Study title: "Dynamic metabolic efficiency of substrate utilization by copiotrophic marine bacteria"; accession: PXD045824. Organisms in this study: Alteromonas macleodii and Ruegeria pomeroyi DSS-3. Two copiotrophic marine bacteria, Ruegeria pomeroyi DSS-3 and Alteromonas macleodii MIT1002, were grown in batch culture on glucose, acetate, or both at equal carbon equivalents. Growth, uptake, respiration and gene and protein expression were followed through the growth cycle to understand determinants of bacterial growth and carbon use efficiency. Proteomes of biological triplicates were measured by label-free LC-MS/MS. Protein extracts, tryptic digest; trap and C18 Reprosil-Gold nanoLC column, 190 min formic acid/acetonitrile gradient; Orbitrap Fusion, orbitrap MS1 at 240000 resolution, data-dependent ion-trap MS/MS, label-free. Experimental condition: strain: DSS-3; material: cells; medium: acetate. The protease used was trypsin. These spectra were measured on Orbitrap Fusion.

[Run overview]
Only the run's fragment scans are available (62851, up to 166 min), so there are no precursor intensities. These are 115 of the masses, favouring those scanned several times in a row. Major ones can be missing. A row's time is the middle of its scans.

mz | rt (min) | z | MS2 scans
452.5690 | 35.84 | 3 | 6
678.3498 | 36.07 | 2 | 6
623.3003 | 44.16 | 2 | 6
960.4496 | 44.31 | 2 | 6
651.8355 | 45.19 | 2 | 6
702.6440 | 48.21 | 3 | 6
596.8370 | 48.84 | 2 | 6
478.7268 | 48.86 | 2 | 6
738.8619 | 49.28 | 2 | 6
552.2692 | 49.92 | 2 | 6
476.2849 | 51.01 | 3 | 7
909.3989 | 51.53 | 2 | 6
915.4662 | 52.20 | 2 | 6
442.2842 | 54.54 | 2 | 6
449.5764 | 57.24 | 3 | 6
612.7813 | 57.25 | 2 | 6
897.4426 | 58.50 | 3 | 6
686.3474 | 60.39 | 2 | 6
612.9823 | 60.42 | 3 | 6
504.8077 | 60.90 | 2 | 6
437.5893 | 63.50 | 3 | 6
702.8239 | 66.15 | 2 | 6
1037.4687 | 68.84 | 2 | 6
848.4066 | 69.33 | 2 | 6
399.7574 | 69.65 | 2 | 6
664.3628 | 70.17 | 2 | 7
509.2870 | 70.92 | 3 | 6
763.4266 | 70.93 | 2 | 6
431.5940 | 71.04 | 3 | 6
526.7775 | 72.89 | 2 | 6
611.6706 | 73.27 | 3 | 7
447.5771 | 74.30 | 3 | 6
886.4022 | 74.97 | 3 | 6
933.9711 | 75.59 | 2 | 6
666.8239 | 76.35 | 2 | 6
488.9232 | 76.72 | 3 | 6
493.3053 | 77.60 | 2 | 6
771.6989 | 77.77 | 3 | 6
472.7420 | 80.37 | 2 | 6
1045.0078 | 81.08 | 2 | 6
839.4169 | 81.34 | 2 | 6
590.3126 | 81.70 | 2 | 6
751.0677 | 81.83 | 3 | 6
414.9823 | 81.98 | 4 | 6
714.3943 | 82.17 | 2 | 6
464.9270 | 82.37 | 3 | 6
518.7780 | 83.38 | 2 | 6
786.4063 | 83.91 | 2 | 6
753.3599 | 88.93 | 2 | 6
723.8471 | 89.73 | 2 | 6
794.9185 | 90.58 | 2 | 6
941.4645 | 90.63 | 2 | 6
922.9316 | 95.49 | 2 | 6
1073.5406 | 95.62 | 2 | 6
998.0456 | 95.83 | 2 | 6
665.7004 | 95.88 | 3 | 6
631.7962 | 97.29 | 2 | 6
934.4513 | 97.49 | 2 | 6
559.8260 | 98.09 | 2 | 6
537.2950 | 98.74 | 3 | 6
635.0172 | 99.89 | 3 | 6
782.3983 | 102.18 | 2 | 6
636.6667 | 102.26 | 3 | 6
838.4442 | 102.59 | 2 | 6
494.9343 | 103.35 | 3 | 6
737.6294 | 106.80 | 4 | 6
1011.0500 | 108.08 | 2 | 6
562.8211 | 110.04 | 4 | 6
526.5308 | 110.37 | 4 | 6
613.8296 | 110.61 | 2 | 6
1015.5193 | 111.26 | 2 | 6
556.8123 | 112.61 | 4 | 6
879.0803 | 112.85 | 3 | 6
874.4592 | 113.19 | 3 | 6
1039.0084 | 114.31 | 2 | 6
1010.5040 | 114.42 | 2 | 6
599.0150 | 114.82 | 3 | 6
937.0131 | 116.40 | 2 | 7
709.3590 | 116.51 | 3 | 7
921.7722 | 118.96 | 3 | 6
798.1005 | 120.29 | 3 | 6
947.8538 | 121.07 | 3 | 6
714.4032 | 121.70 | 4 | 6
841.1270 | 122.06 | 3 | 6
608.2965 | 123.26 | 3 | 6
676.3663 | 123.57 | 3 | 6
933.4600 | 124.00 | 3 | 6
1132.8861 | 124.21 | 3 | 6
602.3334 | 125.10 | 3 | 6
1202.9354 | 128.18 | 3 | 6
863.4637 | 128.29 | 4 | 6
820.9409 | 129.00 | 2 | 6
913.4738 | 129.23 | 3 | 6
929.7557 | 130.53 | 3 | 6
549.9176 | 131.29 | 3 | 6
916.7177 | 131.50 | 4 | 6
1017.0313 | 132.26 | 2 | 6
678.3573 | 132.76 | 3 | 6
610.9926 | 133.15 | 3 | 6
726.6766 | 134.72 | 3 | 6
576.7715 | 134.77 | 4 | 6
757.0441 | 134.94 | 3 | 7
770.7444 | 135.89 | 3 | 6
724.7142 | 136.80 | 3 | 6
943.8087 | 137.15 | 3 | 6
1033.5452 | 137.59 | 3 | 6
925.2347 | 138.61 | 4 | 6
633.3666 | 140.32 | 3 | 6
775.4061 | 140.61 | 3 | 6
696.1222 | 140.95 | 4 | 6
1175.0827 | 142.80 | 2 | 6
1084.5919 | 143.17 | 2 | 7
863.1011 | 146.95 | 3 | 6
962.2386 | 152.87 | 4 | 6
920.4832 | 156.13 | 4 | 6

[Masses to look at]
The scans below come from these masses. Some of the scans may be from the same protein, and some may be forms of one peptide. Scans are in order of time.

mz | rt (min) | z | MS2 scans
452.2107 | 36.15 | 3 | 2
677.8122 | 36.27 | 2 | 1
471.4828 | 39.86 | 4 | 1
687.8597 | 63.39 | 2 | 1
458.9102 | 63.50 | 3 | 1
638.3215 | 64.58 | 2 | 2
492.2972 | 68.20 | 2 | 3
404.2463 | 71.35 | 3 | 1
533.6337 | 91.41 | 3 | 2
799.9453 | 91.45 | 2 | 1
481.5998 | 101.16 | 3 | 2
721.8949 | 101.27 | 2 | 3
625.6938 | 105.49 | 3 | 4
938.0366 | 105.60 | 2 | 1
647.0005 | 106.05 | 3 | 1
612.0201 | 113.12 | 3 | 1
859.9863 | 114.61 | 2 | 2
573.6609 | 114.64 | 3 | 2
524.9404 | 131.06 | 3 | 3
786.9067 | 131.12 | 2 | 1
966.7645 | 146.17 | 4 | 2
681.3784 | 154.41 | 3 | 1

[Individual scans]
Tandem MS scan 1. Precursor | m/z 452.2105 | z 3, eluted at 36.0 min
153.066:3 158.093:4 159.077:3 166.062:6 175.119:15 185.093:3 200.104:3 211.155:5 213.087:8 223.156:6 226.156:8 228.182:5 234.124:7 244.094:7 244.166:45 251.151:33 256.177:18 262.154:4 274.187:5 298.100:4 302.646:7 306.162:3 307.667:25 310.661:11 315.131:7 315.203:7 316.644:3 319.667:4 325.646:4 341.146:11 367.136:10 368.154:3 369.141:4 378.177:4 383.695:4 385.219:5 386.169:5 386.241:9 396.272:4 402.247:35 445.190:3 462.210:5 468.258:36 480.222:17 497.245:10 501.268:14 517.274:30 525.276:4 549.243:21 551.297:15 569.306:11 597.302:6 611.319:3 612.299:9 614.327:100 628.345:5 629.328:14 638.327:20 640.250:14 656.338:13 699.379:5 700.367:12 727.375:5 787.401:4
What each peak is: 175.119 = y1, 274.187 = y2, 402.247 = y3, 517.274 = y4, 614.327 = y5, 307.667 = y5^2, 251.151 = b2, 480.222 = b5, 640.250 = b6, 158.093 = y1-NH3, 385.219 = y3-NH3, 597.302 = y5-NH3, 462.210 = b5-H2O, 223.156 = a2, 185.093 = internal PD-CO, 213.087 = internal PD, 244.094 = internal DQ, 341.146 = internal PDQ, 367.136 = internal HGGD
Sequence: LHGGDC[Carbamidomethyl]TPDQVR, 99%
Likely also present: RVPDTSAQDAAPK (3+, m/z 452.57): 244.166 = y2, 256.177 = b2, 315.203 = y3, 386.241 = y4, 468.258 = b4, 501.268 = y5, 569.306 = b5, 629.328 = y6, 656.338 = b6, 700.367 = y7, 727.375 = b7, 787.401 = y8

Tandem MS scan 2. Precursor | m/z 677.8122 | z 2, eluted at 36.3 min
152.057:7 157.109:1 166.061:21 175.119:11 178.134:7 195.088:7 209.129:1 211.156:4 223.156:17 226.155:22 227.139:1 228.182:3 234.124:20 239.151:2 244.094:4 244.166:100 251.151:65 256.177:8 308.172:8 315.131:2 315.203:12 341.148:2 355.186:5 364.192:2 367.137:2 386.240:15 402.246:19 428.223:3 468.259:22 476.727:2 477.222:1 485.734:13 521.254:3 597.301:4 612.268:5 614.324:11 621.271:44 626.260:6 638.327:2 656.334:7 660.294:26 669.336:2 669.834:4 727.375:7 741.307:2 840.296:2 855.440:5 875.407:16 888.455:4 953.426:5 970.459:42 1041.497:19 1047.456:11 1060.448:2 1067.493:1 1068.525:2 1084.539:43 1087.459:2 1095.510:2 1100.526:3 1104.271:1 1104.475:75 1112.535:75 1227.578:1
The same neutral mass as scan 1, in a different charge state and at about the same time. Recurring here: scan 1's b2, y1, y3 and y5.
What each peak is: 175.119 = y1, 402.246 = y3, 614.324 = y5, 875.407 = y7, 1047.456 = y9, 1104.475 = y10, 621.271 = y11^2, 251.151 = b2, 308.172 = b3, 157.109 = y1-H2O, 597.301 = y5-NH3, 1087.459 = y10-NH3, 612.268 = y11-H2O^2, 223.156 = a2, 341.148 = internal PDQ, 367.137 = internal HGGD
Sequence: LHGGDC[Carbamidomethyl]TPDQVR, 99%
Likely also present: RVPDTSAQDAAPK (2+, m/z 678.35): 244.166 = y2, 256.177 = b2, 315.203 = y3, 386.240 = y4, 468.259 = b4, 656.334 = b6, 727.375 = b7, 970.459 = b9, 1041.497 = b10, 1100.526 = y11, 1112.535 = b11

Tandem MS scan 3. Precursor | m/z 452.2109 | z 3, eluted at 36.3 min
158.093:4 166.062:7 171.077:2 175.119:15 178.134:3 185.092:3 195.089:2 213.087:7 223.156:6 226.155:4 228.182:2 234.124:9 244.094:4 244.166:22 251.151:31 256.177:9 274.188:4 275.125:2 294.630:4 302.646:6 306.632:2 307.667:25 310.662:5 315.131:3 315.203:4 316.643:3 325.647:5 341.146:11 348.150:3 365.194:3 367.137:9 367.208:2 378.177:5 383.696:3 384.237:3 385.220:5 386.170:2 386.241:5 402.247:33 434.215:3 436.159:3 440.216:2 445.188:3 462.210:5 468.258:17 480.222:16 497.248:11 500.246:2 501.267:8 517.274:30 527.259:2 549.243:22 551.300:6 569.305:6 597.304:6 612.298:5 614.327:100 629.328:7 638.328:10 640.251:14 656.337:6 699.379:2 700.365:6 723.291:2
The same neutral mass as scan 2, at another charge and at about the same time. Recurring here: that scan's b2, y1, y3 and y5.
What each peak is: 175.119 = y1, 274.188 = y2, 402.247 = y3, 517.274 = y4, 614.327 = y5, 307.667 = y5^2, 251.151 = b2, 365.194 = b4, 480.222 = b5, 640.251 = b6, 158.093 = y1-NH3, 384.237 = y3-H2O, 385.220 = y3-NH3, 500.246 = y4-NH3, 597.304 = y5-NH3, 462.210 = b5-H2O, 723.291 = b7-H2O, 223.156 = a2, 185.092 = internal PD-CO, 195.089 = internal HG, 213.087 = internal PD, 244.094 = internal DQ, 341.146 = internal PDQ, 367.137 = internal HGGD, 440.216 = internal PDQV
Sequence: LHGGDC[Carbamidomethyl]TPDQVR, 99%
Likely also present: RVPDTSAQDAAPK (3+, m/z 452.57): 244.166 = y2, 256.177 = b2, 315.203 = y3, 386.241 = y4, 468.258 = b4, 501.267 = y5, 569.305 = b5, 629.328 = y6, 656.337 = b6, 700.365 = y7

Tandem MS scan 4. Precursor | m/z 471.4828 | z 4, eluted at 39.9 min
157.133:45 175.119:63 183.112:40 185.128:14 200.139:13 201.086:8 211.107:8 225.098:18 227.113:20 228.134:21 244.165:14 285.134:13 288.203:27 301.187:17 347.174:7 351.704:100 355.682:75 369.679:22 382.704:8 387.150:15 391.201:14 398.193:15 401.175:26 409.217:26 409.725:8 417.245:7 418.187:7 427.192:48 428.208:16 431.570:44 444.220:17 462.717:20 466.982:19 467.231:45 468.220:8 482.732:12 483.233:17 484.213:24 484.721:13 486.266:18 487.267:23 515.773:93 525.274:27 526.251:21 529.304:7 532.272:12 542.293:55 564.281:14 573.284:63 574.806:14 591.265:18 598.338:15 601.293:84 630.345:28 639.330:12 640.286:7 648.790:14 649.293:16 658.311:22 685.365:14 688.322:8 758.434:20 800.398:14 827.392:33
What each peak is: 175.119 = y1, 351.704 = y7^2, 409.217 = y8^2, 487.267 = y10^2, 515.773 = y11^2, 573.284 = y12^2, 428.208 = y13^3, 486.266 = b4, 601.293 = b5, 369.679 = b6^2, 427.192 = b7^2, 285.134 = b7^3, 484.213 = b9^2, 591.265 = b11^2, 598.338 = y6-NH3, 685.365 = y7-NH3, 800.398 = y8-NH3, 564.281 = y12-H2O^2, 227.113 = b2-NH3, 418.187 = b7-H2O^2, 466.982 = precursor-H2O^4, 467.231 = precursor-NH3^4, 228.134 = internal GGL
Sequence: SRIEDHDGGVDSGGGLRR, 99%

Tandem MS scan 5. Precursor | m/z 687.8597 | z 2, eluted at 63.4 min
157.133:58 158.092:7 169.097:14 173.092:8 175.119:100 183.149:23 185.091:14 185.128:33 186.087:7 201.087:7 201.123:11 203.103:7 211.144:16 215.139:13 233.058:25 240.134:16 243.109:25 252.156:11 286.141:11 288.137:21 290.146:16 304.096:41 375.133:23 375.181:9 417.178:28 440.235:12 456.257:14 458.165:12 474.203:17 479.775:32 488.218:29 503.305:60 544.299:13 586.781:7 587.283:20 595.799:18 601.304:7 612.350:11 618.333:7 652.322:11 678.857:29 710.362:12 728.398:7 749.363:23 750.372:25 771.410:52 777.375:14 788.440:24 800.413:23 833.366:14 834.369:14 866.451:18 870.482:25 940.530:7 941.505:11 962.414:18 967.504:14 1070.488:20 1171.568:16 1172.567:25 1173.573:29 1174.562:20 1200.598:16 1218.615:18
What each peak is: 175.119 = y1, 503.305 = y4, 618.333 = y5, 788.440 = y7, 479.775 = y9^2, 544.299 = y10^2, 595.799 = y11^2, 185.128 = b2, 288.137 = b3, 417.178 = b4, 488.218 = b5, 587.283 = b6, 1200.598 = b12, 158.092 = y1-NH3, 601.304 = y5-NH3, 771.410 = y7-NH3, 870.482 = y8-NH3, 940.530 = y9-H2O, 941.505 = y9-NH3, 1173.573 = y11-NH3, 157.133 = a2, 678.857 = precursor-H2O^2, 173.092 = internal AT, 201.087 = internal EA, 233.058 = internal CE, 286.141 = internal GID, 304.096 = internal CEA
Sequence: AICEAVGIDATRR, 99%

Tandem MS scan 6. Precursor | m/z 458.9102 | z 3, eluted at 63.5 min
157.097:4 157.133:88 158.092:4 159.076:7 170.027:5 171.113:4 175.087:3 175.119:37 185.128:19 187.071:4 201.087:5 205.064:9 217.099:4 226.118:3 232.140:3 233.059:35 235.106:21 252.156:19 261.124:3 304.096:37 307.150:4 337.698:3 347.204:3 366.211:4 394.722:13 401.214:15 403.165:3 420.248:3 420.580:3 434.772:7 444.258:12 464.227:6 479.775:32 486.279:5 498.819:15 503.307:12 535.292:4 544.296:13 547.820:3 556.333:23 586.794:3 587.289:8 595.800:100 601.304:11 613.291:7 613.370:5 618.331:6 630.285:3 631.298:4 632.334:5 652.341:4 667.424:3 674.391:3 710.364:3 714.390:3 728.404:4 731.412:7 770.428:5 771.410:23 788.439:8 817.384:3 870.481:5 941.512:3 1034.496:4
The same neutral mass as scan 5, at another charge and at about the same time. Recurring here: that scan's b6, y1, y4, y5, y7, y9^2, y10^2 and y11^2.
What each peak is: 175.119 = y1, 503.307 = y4, 252.156 = y4^2, 618.331 = y5, 731.412 = y6, 366.211 = y6^2, 788.439 = y7, 394.722 = y7^2, 444.258 = y8^2, 479.775 = y9^2, 544.296 = y10^2, 595.800 = y11^2, 652.341 = y12^2, 185.128 = b2, 587.289 = b6, 158.092 = y1-NH3, 486.279 = y4-NH3, 601.304 = y5-NH3, 714.390 = y6-NH3, 770.428 = y7-H2O, 771.410 = y7-NH3, 870.481 = y8-NH3, 941.512 = y9-NH3, 535.292 = y10-H2O^2, 586.794 = y11-H2O^2, 157.133 = a2, 157.097 = internal VG, 159.076 = internal DA-CO, 171.113 = internal AV, 187.071 = internal DA, 201.087 = internal EA, 205.064 = internal CE-CO, 217.099 = internal IC, 233.059 = internal CE, 304.096 = internal CEA, 403.165 = internal CEAV
Sequence: AICEAVGIDATRR, 99%

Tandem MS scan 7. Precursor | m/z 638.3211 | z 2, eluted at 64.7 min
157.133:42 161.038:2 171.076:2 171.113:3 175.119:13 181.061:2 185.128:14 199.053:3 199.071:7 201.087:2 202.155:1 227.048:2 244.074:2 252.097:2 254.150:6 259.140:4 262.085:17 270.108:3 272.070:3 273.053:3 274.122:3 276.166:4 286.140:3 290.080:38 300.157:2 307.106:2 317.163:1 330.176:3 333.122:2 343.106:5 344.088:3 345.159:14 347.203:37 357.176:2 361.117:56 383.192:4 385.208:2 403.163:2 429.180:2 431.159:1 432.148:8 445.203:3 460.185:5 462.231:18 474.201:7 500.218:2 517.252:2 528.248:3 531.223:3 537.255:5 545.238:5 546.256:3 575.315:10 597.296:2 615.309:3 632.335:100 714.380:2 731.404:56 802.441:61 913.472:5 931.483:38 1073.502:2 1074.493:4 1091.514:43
Against scan 5, this peptide measures about 99.08 Da lighter. Shared peaks include that scan's b2 and y1. Shifted by that mass, divided by the ion's charge: scan 5's y11^2 to 546.256 (y10^2 here).
What each peak is: 175.119 = y1, 276.166 = y2, 347.203 = y3, 462.231 = y4, 575.315 = y5, 632.335 = y6, 731.404 = y7, 802.441 = y8, 931.483 = y9, 1091.514 = y10, 546.256 = y10^2, 185.128 = b2, 345.159 = b3, 474.201 = b4, 545.238 = b5, 259.140 = y2-NH3, 330.176 = y3-NH3, 445.203 = y4-NH3, 615.309 = y6-NH3, 714.380 = y7-NH3, 913.472 = y9-H2O, 1073.502 = y10-H2O, 1074.493 = y10-NH3, 537.255 = y10-H2O^2, 157.133 = a2, 317.163 = a3, 171.113 = internal AV, 201.087 = internal EA, 262.085 = internal C[Carbamidomethyl]E-CO, 272.070 = internal C[Carbamidomethyl]E-H2O, 274.122 = internal IC[Carbamidomethyl], 286.140 = internal GID, 290.080 = internal C[Carbamidomethyl]E, 300.157 = internal EAV, 343.106 = internal C[Carbamidomethyl]EA-H2O, 357.176 = internal EAVG, 361.117 = internal C[Carbamidomethyl]EA, 385.208 = internal VGID, 403.163 = internal IC[Carbamidomethyl]E, 460.185 = internal C[Carbamidomethyl]EAV
Sequence: AIC[Carbamidomethyl]EAVGIDATR, 99%

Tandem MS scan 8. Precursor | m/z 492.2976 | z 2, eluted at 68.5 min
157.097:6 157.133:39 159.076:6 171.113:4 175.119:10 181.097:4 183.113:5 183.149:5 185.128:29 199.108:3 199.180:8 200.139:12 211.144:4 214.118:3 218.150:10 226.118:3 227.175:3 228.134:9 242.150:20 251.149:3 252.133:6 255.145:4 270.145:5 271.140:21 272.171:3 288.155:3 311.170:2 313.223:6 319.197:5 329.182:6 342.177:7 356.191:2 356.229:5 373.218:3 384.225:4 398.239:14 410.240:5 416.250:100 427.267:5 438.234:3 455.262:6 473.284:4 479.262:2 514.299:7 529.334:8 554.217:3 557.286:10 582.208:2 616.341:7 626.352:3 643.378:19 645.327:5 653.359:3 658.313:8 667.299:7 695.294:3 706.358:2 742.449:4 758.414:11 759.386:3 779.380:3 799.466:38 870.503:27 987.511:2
What each peak is: 218.150 = y2, 319.197 = y3, 416.250 = y4, 529.334 = y5, 643.378 = y6, 742.449 = y7, 799.466 = y8, 870.503 = y9, 185.128 = b2, 242.150 = b3, 455.262 = b5, 200.139 = y2-H2O, 398.239 = y4-H2O, 626.352 = y6-NH3, 438.234 = b5-NH3, 157.133 = a2, 427.267 = a5, 157.097 = internal GV, 171.113 = internal PT-CO, 181.097 = internal PT-H2O, 183.149 = internal IP-CO, 199.108 = internal PT, 211.144 = internal IP, 214.118 = internal VN, 228.134 = internal NI, 252.133 = internal PTA-H2O, 270.145 = internal PTA, 271.140 = internal GVN, 342.177 = internal AGVN, 384.225 = internal GVNI
Sequence: IAGVNIPTAK, 99%

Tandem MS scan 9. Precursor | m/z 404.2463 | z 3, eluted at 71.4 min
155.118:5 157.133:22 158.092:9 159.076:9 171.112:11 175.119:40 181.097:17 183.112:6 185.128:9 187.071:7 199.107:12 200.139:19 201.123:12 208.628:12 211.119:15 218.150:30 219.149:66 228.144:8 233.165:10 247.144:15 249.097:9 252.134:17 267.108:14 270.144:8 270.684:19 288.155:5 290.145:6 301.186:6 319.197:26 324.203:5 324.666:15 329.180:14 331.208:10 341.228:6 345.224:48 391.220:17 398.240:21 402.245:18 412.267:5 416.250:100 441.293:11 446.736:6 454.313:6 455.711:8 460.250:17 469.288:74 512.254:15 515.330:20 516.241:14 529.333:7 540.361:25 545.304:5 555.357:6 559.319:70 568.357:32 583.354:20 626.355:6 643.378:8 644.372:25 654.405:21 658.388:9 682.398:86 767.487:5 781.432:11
Relative to scan 8, the neutral mass is about 227.14 Da heavier. Shared peaks include that scan's y2, y3, y4, y5 and y6. Moved by the same mass: scan 8's b2 to 412.267 (b4 here), b3 to 469.288 (b5 here), b5 to 682.398 (b7 here).
What each peak is: 218.150 = y2, 319.197 = y3, 416.250 = y4, 208.628 = y4^2, 529.333 = y5, 643.378 = y6, 228.144 = b2, 341.228 = b3, 412.267 = b4, 469.288 = b5, 568.357 = b6, 682.398 = b7, 200.139 = y2-H2O, 201.123 = y2-NH3, 301.186 = y3-H2O, 398.240 = y4-H2O, 626.355 = y6-NH3, 211.119 = b2-NH3, 324.203 = b3-NH3, 441.293 = a5, 540.361 = a6, 654.405 = a7, 252.134 = internal PTA-H2O, 270.144 = internal PTA
Sequence: ARIAGVNIPTAK, 99%

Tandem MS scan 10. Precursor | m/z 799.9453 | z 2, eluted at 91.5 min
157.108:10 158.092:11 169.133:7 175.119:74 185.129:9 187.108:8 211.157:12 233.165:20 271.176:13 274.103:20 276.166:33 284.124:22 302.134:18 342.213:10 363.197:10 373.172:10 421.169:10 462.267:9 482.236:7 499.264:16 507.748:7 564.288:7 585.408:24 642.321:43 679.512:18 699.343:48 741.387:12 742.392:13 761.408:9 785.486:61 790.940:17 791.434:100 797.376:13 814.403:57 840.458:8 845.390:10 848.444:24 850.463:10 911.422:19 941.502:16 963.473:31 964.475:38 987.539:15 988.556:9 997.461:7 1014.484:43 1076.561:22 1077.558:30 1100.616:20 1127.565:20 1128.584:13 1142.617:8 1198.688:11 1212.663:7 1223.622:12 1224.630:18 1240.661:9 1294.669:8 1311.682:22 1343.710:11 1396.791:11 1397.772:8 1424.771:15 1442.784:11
What each peak is: 175.119 = y1, 585.408 = y5, 785.486 = y7, 987.539 = y9, 1343.710 = y12, 1442.784 = y13, 499.264 = b4, 814.403 = b7, 1014.484 = b9, 507.748 = b9^2, 1127.565 = b10, 564.288 = b10^2, 1240.661 = b11, 1311.682 = b12, 1424.771 = b13, 157.108 = y1-H2O, 158.092 = y1-NH3, 271.176 = y2-NH3, 342.213 = y3-NH3, 482.236 = b4-NH3, 797.376 = b7-NH3, 997.461 = b9-NH3, 1223.622 = b11-NH3, 1294.669 = b12-NH3, 1212.663 = a11, 790.940 = precursor-H2O^2, 791.434 = precursor-NH3^2, 185.129 = internal LA, 274.103 = internal SDA
Sequence: RVNELSDAEILAIR, 99%
Likely also present: VSDAFLDSGEIVSTR (2+, m/z 798.40): 187.108 = b2, 276.166 = y2, 302.134 = b3, 363.197 = y3, 373.172 = b4, 462.267 = y4, 761.408 = y7, 848.444 = y8, 963.473 = y9, 1076.561 = y10

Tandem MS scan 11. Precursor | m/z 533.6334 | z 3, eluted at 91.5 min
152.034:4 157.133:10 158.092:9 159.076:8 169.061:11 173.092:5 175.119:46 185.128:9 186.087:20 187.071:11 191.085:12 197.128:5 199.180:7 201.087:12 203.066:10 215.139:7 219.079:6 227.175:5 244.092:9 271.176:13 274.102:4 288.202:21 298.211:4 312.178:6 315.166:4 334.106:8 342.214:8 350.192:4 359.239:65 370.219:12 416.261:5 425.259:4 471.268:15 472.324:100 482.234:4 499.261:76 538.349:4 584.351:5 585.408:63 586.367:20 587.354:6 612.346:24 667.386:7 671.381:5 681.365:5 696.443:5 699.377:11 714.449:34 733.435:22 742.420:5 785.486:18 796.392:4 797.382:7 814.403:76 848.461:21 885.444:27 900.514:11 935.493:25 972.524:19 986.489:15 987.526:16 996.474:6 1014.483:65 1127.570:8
The same neutral mass as scan 10, in a different charge state and at about the same time. Recurring here: scan 10's b4, b7, b9, b10, y1, y5 and y7.
What each peak is: 175.119 = y1, 288.202 = y2, 359.239 = y3, 472.324 = y4, 585.408 = y5, 714.449 = y6, 785.486 = y7, 900.514 = y8, 370.219 = b3, 499.261 = b4, 612.346 = b5, 699.377 = b6, 350.192 = b6^2, 814.403 = b7, 885.444 = b8, 1014.483 = b9, 1127.570 = b10, 158.092 = y1-NH3, 271.176 = y2-NH3, 342.214 = y3-NH3, 696.443 = y6-H2O, 482.234 = b4-NH3, 681.365 = b6-H2O, 796.392 = b7-H2O, 797.382 = b7-NH3, 996.474 = b9-H2O, 471.268 = a4, 584.351 = a5, 671.381 = a6, 986.489 = a9, 157.133 = internal LA-CO, 159.076 = internal DA-CO, 173.092 = internal AE-CO, 185.128 = internal LA, 187.071 = internal DA, 199.180 = internal IL-CO, 201.087 = internal AE, 203.066 = internal SD, 227.175 = internal IL, 244.092 = internal NE, 274.102 = internal SDA, 298.211 = internal ILA
Sequence: RVNELSDAEILAIR, 99%
Likely also present: MSDFGLQLR (2+, m/z 533.77): 219.079 = b2, 334.106 = b3, 416.261 = y3, 586.367 = y5, 733.435 = y6, 848.461 = y7, 935.493 = y8

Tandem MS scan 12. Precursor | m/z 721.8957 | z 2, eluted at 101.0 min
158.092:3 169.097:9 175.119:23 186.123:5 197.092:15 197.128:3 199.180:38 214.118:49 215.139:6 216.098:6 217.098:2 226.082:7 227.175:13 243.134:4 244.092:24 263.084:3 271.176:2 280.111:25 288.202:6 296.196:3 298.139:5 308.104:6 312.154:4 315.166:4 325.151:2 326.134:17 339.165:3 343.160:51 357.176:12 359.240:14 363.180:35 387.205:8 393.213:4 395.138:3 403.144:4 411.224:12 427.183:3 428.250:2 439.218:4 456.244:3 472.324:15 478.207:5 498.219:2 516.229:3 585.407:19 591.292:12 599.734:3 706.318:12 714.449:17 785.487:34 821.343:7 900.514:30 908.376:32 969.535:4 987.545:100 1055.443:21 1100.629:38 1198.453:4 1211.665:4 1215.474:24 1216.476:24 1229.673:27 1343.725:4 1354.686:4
Relative to scan 10, the neutral mass is about 156.10 Da lighter. Recurring here: scan 10's y1, y5, y7, y9 and y12. Shifted by that mass: scan 10's b4 to 343.160 (b3 here).
What each peak is: 175.119 = y1, 288.202 = y2, 359.240 = y3, 472.324 = y4, 585.407 = y5, 714.449 = y6, 785.487 = y7, 900.514 = y8, 987.545 = y9, 1100.629 = y10, 1229.673 = y11, 1343.725 = y12, 214.118 = b2, 343.160 = b3, 456.244 = b4, 158.092 = y1-NH3, 271.176 = y2-NH3, 969.535 = y9-H2O, 1211.665 = y11-H2O, 197.092 = b2-NH3, 325.151 = b3-H2O, 326.134 = b3-NH3, 439.218 = b4-NH3, 186.123 = a2, 315.166 = a3, 428.250 = a4, 215.139 = internal EL-CO, 216.098 = internal NE-CO, 226.082 = internal NE-H2O, 243.134 = internal EL, 244.092 = internal NE, 339.165 = internal NEL-H2O, 357.176 = internal NEL, 403.144 = internal SDAE
Sequence: VNELSDAEILAIR, 99%
Likely also present: LIC[Carbamidomethyl]FSDDLDGMR (2+, m/z 721.33): 227.175 = b2, 363.180 = y3, 387.205 = b3, 478.207 = y4, 591.292 = y5, 706.318 = y6, 821.343 = y7, 908.376 = y8, 1055.443 = y9, 1215.474 = y10

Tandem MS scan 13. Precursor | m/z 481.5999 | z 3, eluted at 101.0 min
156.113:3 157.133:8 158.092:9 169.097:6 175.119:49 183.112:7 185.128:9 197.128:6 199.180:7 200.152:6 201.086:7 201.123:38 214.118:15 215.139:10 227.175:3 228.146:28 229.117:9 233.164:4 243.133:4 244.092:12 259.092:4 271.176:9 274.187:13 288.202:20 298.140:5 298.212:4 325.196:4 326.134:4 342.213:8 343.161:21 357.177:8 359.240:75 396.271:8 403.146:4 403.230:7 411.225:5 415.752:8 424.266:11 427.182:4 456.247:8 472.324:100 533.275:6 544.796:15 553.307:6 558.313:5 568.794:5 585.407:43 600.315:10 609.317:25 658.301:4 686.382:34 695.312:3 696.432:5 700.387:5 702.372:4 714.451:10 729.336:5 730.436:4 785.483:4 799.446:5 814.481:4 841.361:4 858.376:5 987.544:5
The same neutral mass as scan 12, at another charge and at about the same time. The peaks in common include that scan's y1, y2, y3, y4, y5, y6, y7 and y9.
What each peak is: 175.119 = y1, 288.202 = y2, 359.240 = y3, 472.324 = y4, 585.407 = y5, 714.451 = y6, 785.483 = y7, 987.544 = y9, 214.118 = b2, 343.161 = b3, 456.247 = b4, 658.301 = b6, 729.336 = b7, 858.376 = b8, 158.092 = y1-NH3, 271.176 = y2-NH3, 342.213 = y3-NH3, 696.432 = y6-H2O, 326.134 = b3-NH3, 841.361 = b8-NH3, 157.133 = internal LA-CO, 183.112 = internal LS-H2O, 185.128 = internal LA, 199.180 = internal IL-CO, 201.086 = internal AE, 201.123 = internal LS, 215.139 = internal EL-CO, 227.175 = internal IL, 243.133 = internal EL, 244.092 = internal NE, 298.212 = internal ILA, 357.177 = internal NEL, 403.146 = internal SDAE
Sequence: VNELSDAEILAIR, 99%
Likely also present: RAPVEVFHEALDNIKPSVEVR (5+, m/z 481.87): 228.146 = b2, 274.187 = y2, 325.196 = b3, 403.230 = y3, 424.266 = b4, 553.307 = b5, 686.382 = y6, 799.446 = b7, 814.481 = y7

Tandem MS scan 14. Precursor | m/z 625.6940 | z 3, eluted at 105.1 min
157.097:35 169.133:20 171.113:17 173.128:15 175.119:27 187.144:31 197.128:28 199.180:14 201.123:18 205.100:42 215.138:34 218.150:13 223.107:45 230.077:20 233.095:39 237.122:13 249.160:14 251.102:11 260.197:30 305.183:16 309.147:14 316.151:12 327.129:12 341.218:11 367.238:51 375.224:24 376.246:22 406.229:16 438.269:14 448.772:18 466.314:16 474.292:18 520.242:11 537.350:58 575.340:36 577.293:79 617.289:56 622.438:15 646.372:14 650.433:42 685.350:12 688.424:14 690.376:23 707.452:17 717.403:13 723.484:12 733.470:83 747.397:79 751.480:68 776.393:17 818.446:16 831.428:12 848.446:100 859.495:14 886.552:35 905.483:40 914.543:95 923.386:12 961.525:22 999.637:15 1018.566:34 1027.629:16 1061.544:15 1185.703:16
What each peak is: 218.150 = y2, 305.183 = y3, 406.229 = y4, 577.293 = y6, 690.376 = y7, 747.397 = y8, 848.446 = y9, 961.525 = y10, 466.314 = b4, 537.350 = b5, 650.433 = b6, 751.480 = b7, 376.246 = b7^2, 914.543 = b8, 1027.629 = b9, 1185.703 = b11, 201.123 = y2-NH3, 831.428 = y9-NH3, 733.470 = b7-H2O, 367.238 = b7-H2O^2, 448.772 = b8-H2O^2, 622.438 = a6, 723.484 = a7, 886.552 = a8, 999.637 = a9, 169.133 = internal VP-CO, 187.144 = internal LT-CO, 197.128 = internal VP, 215.138 = internal LT
Sequence: RVPIALTYITGIGNTSAK, 99%
Likely also present: VADNITAMSDGNLTVDLK (3+, m/z 626.31): 171.113 = b2, 260.197 = y2, 375.224 = y3, 474.292 = y4, 575.340 = y5, 685.350 = b7, 688.424 = y6, 1061.544 = y10

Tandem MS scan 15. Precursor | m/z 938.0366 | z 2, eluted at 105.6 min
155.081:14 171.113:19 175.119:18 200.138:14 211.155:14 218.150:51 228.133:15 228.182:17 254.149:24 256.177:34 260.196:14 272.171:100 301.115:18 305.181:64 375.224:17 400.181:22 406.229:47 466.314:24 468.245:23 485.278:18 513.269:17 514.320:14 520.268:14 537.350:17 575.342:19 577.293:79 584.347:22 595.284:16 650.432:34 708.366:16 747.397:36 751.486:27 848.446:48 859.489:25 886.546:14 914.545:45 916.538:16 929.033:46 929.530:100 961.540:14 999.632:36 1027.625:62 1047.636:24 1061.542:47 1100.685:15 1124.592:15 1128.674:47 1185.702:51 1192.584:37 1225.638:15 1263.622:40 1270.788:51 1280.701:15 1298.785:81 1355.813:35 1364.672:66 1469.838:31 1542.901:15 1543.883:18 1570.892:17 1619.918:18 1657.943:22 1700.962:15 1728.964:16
Same neutral mass as scan 14, in a different charge state. The peaks in common include that scan's b11, y2, y3, y4, y6, y8, y9 and y10.
What each peak is: 218.150 = y2, 305.181 = y3, 406.229 = y4, 520.268 = y5, 577.293 = y6, 747.397 = y8, 848.446 = y9, 961.540 = y10, 1124.592 = y11, 1225.638 = y12, 1619.918 = y16, 256.177 = b2, 466.314 = b4, 537.350 = b5, 650.432 = b6, 751.486 = b7, 914.545 = b8, 1027.625 = b9, 514.320 = b9^2, 1128.674 = b10, 1185.702 = b11, 1298.785 = b12, 1355.813 = b13, 1469.838 = b14, 1570.892 = b15, 1657.943 = b16, 1728.964 = b17, 200.138 = y2-H2O, 1700.962 = y17-H2O, 584.347 = b11-H2O^2, 228.182 = a2, 886.546 = a8, 999.632 = a9, 1100.685 = a10, 1270.788 = a12, 1542.901 = a15, 929.033 = precursor-H2O^2, 929.530 = precursor-NH3^2, 228.133 = internal GIG
Sequence: RVPIALTYITGIGNTSAK, 99%
Likely also present: VADNITAMSDGNLTVDLK (2+, m/z 938.97): 171.113 = b2, 260.196 = y2, 375.224 = y3, 400.181 = b4, 513.269 = b5, 575.342 = y5, 859.489 = y8, 1061.542 = y10, 1192.584 = y11, 1263.622 = y12, 1364.672 = y13

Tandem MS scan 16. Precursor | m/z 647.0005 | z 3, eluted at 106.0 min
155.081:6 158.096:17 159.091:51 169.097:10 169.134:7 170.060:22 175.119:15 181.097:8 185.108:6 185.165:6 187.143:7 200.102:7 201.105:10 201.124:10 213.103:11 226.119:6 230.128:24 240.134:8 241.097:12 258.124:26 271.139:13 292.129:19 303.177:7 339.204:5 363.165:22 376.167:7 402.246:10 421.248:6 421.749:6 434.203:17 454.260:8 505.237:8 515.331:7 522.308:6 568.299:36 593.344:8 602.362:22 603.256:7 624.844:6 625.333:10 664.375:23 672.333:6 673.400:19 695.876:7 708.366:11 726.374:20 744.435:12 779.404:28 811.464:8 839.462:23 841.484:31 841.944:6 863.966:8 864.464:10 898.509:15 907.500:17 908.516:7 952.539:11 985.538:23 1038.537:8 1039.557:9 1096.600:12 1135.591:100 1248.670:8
What each peak is: 175.119 = y1, 522.308 = y4, 593.344 = y5, 664.375 = y6, 779.404 = y7, 907.500 = y8, 454.260 = y8^2, 1038.537 = y9, 1135.591 = y10, 568.299 = y10^2, 1248.670 = y11, 624.844 = y11^2, 695.876 = y13^2, 258.124 = b2, 603.256 = b5-NH3, 230.128 = a2, 200.102 = internal QA, 201.124 = internal LS, 271.139 = internal QAA, 292.129 = internal YQ, 363.165 = internal AYQ, 434.203 = internal AYQA, 159.091 = imm. W
Sequence: WAYQAAIPMKDAAFLSR, 99%

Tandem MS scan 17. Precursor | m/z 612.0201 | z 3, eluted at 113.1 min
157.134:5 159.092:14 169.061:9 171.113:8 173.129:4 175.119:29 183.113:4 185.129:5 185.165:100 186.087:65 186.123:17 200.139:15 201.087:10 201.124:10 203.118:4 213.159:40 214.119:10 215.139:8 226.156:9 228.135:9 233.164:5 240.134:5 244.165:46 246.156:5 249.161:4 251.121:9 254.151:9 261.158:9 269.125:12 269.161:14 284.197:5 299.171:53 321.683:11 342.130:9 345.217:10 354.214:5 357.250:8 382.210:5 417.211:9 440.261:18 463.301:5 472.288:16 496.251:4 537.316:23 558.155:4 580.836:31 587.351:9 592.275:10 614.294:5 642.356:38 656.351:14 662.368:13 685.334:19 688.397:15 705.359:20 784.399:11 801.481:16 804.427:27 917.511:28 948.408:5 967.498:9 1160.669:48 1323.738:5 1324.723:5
What each peak is: 244.165 = y2, 357.250 = y3, 1160.669 = y10, 580.836 = y10^2, 1323.738 = y11, 662.368 = y11^2, 213.159 = b2, 284.197 = b3, 226.156 = y2-H2O, 345.217 = y6-NH3^2, 185.165 = a2, 299.171 = internal IAN, 342.130 = internal PED, 463.301 = internal LHLV, 592.275 = internal PEDLH, 705.359 = internal PEDLHL
Sequence: VIANLYPEDLHLVLPK, 90%

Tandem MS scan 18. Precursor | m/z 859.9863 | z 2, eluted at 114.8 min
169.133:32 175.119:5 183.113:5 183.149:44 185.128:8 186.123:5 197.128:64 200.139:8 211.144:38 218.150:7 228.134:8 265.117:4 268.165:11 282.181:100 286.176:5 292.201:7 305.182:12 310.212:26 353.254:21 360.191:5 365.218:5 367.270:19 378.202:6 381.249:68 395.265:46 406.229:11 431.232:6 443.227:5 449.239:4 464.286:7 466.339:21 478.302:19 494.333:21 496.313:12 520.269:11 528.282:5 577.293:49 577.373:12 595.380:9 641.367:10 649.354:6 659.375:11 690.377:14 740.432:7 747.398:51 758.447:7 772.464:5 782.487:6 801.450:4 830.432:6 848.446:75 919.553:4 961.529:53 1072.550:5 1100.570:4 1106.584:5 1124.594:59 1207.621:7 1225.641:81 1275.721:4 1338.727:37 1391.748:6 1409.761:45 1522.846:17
Relative to scan 15, this peptide measures about 156.10 Da lighter. The peaks in common include that scan's y4, y5, y6, y8, y9, y10, y11 and y12. Moved by the same mass: that scan's b4 to 310.212 (b3 here), b5 to 381.249 (b4 here), b6 to 494.333 (b5 here), b7 to 595.380 (b6 here), b8 to 758.447 (b7 here).
What each peak is: 218.150 = y2, 305.182 = y3, 406.229 = y4, 520.269 = y5, 577.293 = y6, 690.377 = y7, 747.398 = y8, 848.446 = y9, 961.529 = y10, 1124.594 = y11, 1225.641 = y12, 1338.727 = y13, 1409.761 = y14, 1522.846 = y15, 197.128 = b2, 310.212 = b3, 381.249 = b4, 494.333 = b5, 595.380 = b6, 758.447 = b7, 200.139 = y2-H2O, 830.432 = y9-H2O, 1106.584 = y11-H2O, 1207.621 = y12-H2O, 1391.748 = y14-H2O, 801.450 = y16-H2O^2, 292.201 = b3-H2O, 577.373 = b6-H2O, 740.432 = b7-H2O, 169.133 = a2, 353.254 = a4, 466.339 = a5, 183.149 = internal PI-CO, 185.128 = internal IA, 211.144 = internal PI, 228.134 = internal GIG, 265.117 = internal TY, 268.165 = internal ALT-H2O, 282.181 = internal PIA, 286.176 = internal ALT, 360.191 = internal LTY-H2O, 378.202 = internal LTY, 395.265 = internal PIAL, 449.239 = internal ALTY, 496.313 = internal PIALT, 659.375 = internal PIALTY
Sequence: VPIALTYITGIGNTSAK, 99%

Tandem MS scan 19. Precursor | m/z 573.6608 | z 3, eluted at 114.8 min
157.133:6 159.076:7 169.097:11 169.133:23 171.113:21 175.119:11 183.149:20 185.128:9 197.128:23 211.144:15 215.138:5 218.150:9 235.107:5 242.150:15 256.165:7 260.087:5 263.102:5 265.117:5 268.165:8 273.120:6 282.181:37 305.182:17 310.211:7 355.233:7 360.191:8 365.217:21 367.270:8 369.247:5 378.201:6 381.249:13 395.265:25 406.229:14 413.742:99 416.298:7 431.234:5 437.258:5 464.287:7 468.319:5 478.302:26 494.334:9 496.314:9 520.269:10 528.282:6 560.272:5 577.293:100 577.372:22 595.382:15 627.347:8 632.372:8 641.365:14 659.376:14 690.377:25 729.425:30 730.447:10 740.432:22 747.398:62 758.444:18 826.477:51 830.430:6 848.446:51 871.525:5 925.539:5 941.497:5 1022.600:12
The same neutral mass as scan 18, in a different charge state and at about the same time. Shared peaks include scan 18's y2, y3, y4, y5, y6, y7, y8 and y9.
What each peak is: 218.150 = y2, 305.182 = y3, 406.229 = y4, 520.269 = y5, 577.293 = y6, 690.377 = y7, 747.398 = y8, 848.446 = y9, 197.128 = b2, 310.211 = b3, 381.249 = b4, 494.334 = b5, 595.382 = b6, 758.444 = b7, 871.525 = b8, 560.272 = y6-NH3, 830.430 = y9-H2O, 577.372 = b6-H2O, 740.432 = b7-H2O, 169.133 = a2, 730.447 = a7, 157.133 = internal IA-CO, 159.076 = internal TG, 183.149 = internal PI-CO, 185.128 = internal IA, 211.144 = internal PI, 215.138 = internal LT, 265.117 = internal TY, 273.120 = internal GNT, 282.181 = internal PIA, 360.191 = internal LTY-H2O, 378.201 = internal LTY, 395.265 = internal PIAL, 496.314 = internal PIALT, 659.376 = internal PIALTY
Sequence: VPIALTYITGIGNTSAK, 99%
Likely also present: VAALLSGDVDFIAPVPPTDLKR (4+, m/z 574.32): 171.113 = b2, 175.119 = y1, 242.150 = b3, 355.233 = b4, 416.298 = y3, 468.319 = b5, 632.372 = y5, 729.425 = y6, 826.477 = y7, 925.539 = y8, 941.497 = b10, 1022.600 = y9

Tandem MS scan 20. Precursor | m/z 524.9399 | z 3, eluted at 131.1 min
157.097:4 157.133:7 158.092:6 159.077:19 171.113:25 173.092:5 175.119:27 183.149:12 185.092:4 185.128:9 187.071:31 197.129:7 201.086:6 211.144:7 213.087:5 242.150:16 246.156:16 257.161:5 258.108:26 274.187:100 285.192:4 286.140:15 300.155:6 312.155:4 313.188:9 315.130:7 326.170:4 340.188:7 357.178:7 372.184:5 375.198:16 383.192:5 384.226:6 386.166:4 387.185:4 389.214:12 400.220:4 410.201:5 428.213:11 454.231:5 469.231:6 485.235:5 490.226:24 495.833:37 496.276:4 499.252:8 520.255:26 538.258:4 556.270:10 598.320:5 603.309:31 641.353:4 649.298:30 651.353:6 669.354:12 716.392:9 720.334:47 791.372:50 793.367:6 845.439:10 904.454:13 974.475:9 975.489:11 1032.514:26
What each peak is: 175.119 = y1, 274.187 = y2, 389.214 = y3, 520.255 = y4, 649.298 = y5, 720.334 = y6, 791.372 = y7, 904.454 = y8, 975.489 = y9, 1032.514 = y10, 171.113 = b2, 286.140 = b3, 357.178 = b4, 428.213 = b5, 598.320 = b7, 669.354 = b8, 158.092 = y1-NH3, 257.161 = y2-NH3, 372.184 = y3-NH3, 387.185 = y7-H2O^2, 410.201 = b5-H2O, 400.220 = a5, 157.133 = internal AL-CO, 159.077 = internal DA-CO, 173.092 = internal AE-CO, 185.128 = internal AL, 187.071 = internal DA, 201.086 = internal AE, 242.150 = internal ALG, 258.108 = internal DAA, 300.155 = internal IDA, 313.188 = internal AALG
Sequence: GIDAALGALAAEMDVR, 99%

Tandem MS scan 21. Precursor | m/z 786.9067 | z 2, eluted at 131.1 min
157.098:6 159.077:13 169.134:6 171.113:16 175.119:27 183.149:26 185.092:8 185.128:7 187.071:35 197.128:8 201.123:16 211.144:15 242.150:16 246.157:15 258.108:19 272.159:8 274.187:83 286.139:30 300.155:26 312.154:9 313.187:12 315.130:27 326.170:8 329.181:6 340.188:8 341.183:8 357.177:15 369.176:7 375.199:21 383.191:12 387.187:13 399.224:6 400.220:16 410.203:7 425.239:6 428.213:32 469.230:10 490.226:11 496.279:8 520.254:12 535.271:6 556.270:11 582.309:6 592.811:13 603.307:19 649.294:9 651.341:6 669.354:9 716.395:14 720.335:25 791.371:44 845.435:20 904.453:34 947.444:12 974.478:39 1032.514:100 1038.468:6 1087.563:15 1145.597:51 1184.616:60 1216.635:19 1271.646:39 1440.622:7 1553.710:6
Same neutral mass as scan 20, at another charge and at about the same time. Recurring here: scan 20's y1, y2, y4, y5, y6, y7, y8 and y10.
What each peak is: 175.119 = y1, 274.187 = y2, 520.254 = y4, 649.294 = y5, 720.335 = y6, 791.371 = y7, 904.453 = y8, 1032.514 = y10, 1145.597 = y11, 1216.635 = y12, 171.113 = b2, 286.139 = b3, 357.177 = b4, 428.213 = b5, 669.354 = b8, 410.203 = b5-H2O, 651.341 = b8-H2O, 329.181 = a4, 400.220 = a5, 185.128 = internal AL, 242.150 = internal ALG, 258.108 = internal DAA, 313.187 = internal AALG
Sequence: GIDAALGALAAEMDVR, 99%
Likely also present: DAISPIEEIIDEAR (2+, m/z 785.90): 187.071 = b2, 246.157 = y2, 300.155 = b3, 375.199 = y3, 387.187 = b4, 490.226 = y4, 603.307 = y5, 716.395 = y6, 845.435 = y7, 974.478 = y8, 1087.563 = y9, 1184.616 = y10, 1271.646 = y11

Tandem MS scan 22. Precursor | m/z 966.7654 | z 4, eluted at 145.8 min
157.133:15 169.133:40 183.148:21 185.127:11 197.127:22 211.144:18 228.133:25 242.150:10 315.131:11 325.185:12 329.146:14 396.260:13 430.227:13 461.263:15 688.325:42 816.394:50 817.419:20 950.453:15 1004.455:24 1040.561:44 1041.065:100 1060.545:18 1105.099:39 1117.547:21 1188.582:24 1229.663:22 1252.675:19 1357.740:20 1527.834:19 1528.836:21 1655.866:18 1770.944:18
What each peak is: no ion series assigned
Sequence: unknown

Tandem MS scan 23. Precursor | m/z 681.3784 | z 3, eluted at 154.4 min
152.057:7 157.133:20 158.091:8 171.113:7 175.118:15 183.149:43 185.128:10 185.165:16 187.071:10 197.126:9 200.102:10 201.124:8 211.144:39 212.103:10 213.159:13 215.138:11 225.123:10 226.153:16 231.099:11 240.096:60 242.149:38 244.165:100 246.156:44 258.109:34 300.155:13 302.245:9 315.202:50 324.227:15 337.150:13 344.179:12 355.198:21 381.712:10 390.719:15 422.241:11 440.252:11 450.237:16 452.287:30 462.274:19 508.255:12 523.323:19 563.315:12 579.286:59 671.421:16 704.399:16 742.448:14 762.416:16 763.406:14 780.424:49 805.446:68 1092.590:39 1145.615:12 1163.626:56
What each peak is: 244.165 = y2, 315.202 = y3, 462.274 = y4, 704.399 = y6, 805.446 = y7, 1092.590 = y10, 1163.626 = y11, 258.109 = b2, 780.424 = b7, 226.153 = y2-H2O, 1145.615 = y11-H2O, 240.096 = b2-H2O, 337.150 = b3-H2O, 450.237 = b4-H2O, 563.315 = b5-H2O, 762.416 = b7-H2O, 763.406 = b7-NH3, 171.113 = internal AV, 183.149 = internal PL-CO, 197.126 = internal LT-H2O, 200.102 = internal QA, 201.124 = internal SL, 211.144 = internal PL, 215.138 = internal LT, 231.099 = internal TE, 242.149 = internal LQ, 324.227 = internal PLL, 344.179 = internal LTE, 452.287 = internal QPLL, 523.323 = internal PLLQA
Sequence: EQPLLQAVASSLTELFAPK, 99%

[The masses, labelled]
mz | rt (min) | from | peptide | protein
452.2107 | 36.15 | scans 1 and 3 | LHGGDC[Carbamidomethyl]TPDQVR | pqqC
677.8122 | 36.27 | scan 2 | LHGGDC[Carbamidomethyl]TPDQVR | pqqC
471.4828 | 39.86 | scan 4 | SRIEDHDGGVDSGGGLRR | pqqC
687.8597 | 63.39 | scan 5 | AICEAVGIDATRR | rpsM
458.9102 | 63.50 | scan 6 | AICEAVGIDATRR | rpsM
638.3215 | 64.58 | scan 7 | AIC[Carbamidomethyl]EAVGIDATR | rpsM
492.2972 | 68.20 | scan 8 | IAGVNIPTAK | rpsM
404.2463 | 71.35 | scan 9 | ARIAGVNIPTAK | rpsM
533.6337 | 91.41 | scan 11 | RVNELSDAEILAIR | rpsM
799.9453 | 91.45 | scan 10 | RVNELSDAEILAIR | rpsM
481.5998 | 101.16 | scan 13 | VNELSDAEILAIR | rpsM
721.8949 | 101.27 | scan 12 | VNELSDAEILAIR | rpsM
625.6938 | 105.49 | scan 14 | RVPIALTYITGIGNTSAK | rpsM
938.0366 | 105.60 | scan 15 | RVPIALTYITGIGNTSAK | rpsM
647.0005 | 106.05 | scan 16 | WAYQAAIPMKDAAFLSR | pqqC
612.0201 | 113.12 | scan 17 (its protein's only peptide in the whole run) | VIANLYPEDLHLVLPK | TRAP transporter solute receptor, TAXI family (Q5LL61) (rests on one peptide)
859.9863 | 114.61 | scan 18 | VPIALTYITGIGNTSAK | rpsM
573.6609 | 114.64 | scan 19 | VPIALTYITGIGNTSAK | rpsM
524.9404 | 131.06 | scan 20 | GIDAALGALAAEMDVR | RNA-directed DNA polymerase (Q5LUK7)
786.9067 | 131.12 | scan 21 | GIDAALGALAAEMDVR | RNA-directed DNA polymerase (Q5LUK7)
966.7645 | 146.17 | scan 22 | unknown | -
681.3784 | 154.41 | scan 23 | EQPLLQAVASSLTELFAPK | pqqC

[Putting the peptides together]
- Scans 1, 2, 3, 4, 16 and 23: 4 peptides of Pyrroloquinoline-quinone synthase (pqqC, Q5LTB2). These scans cover residues 28-39, 46-62, 74-91 and 129-147 of its 241 residues.
- Scans 5, 6, 7, 8, 9, 10, 11, 12, 13, 14, 15, 18 and 19: 8 peptides of Small ribosomal subunit protein uS13 (rpsM, Q5LW34). These scans cover residues 2-57 of its 122 residues.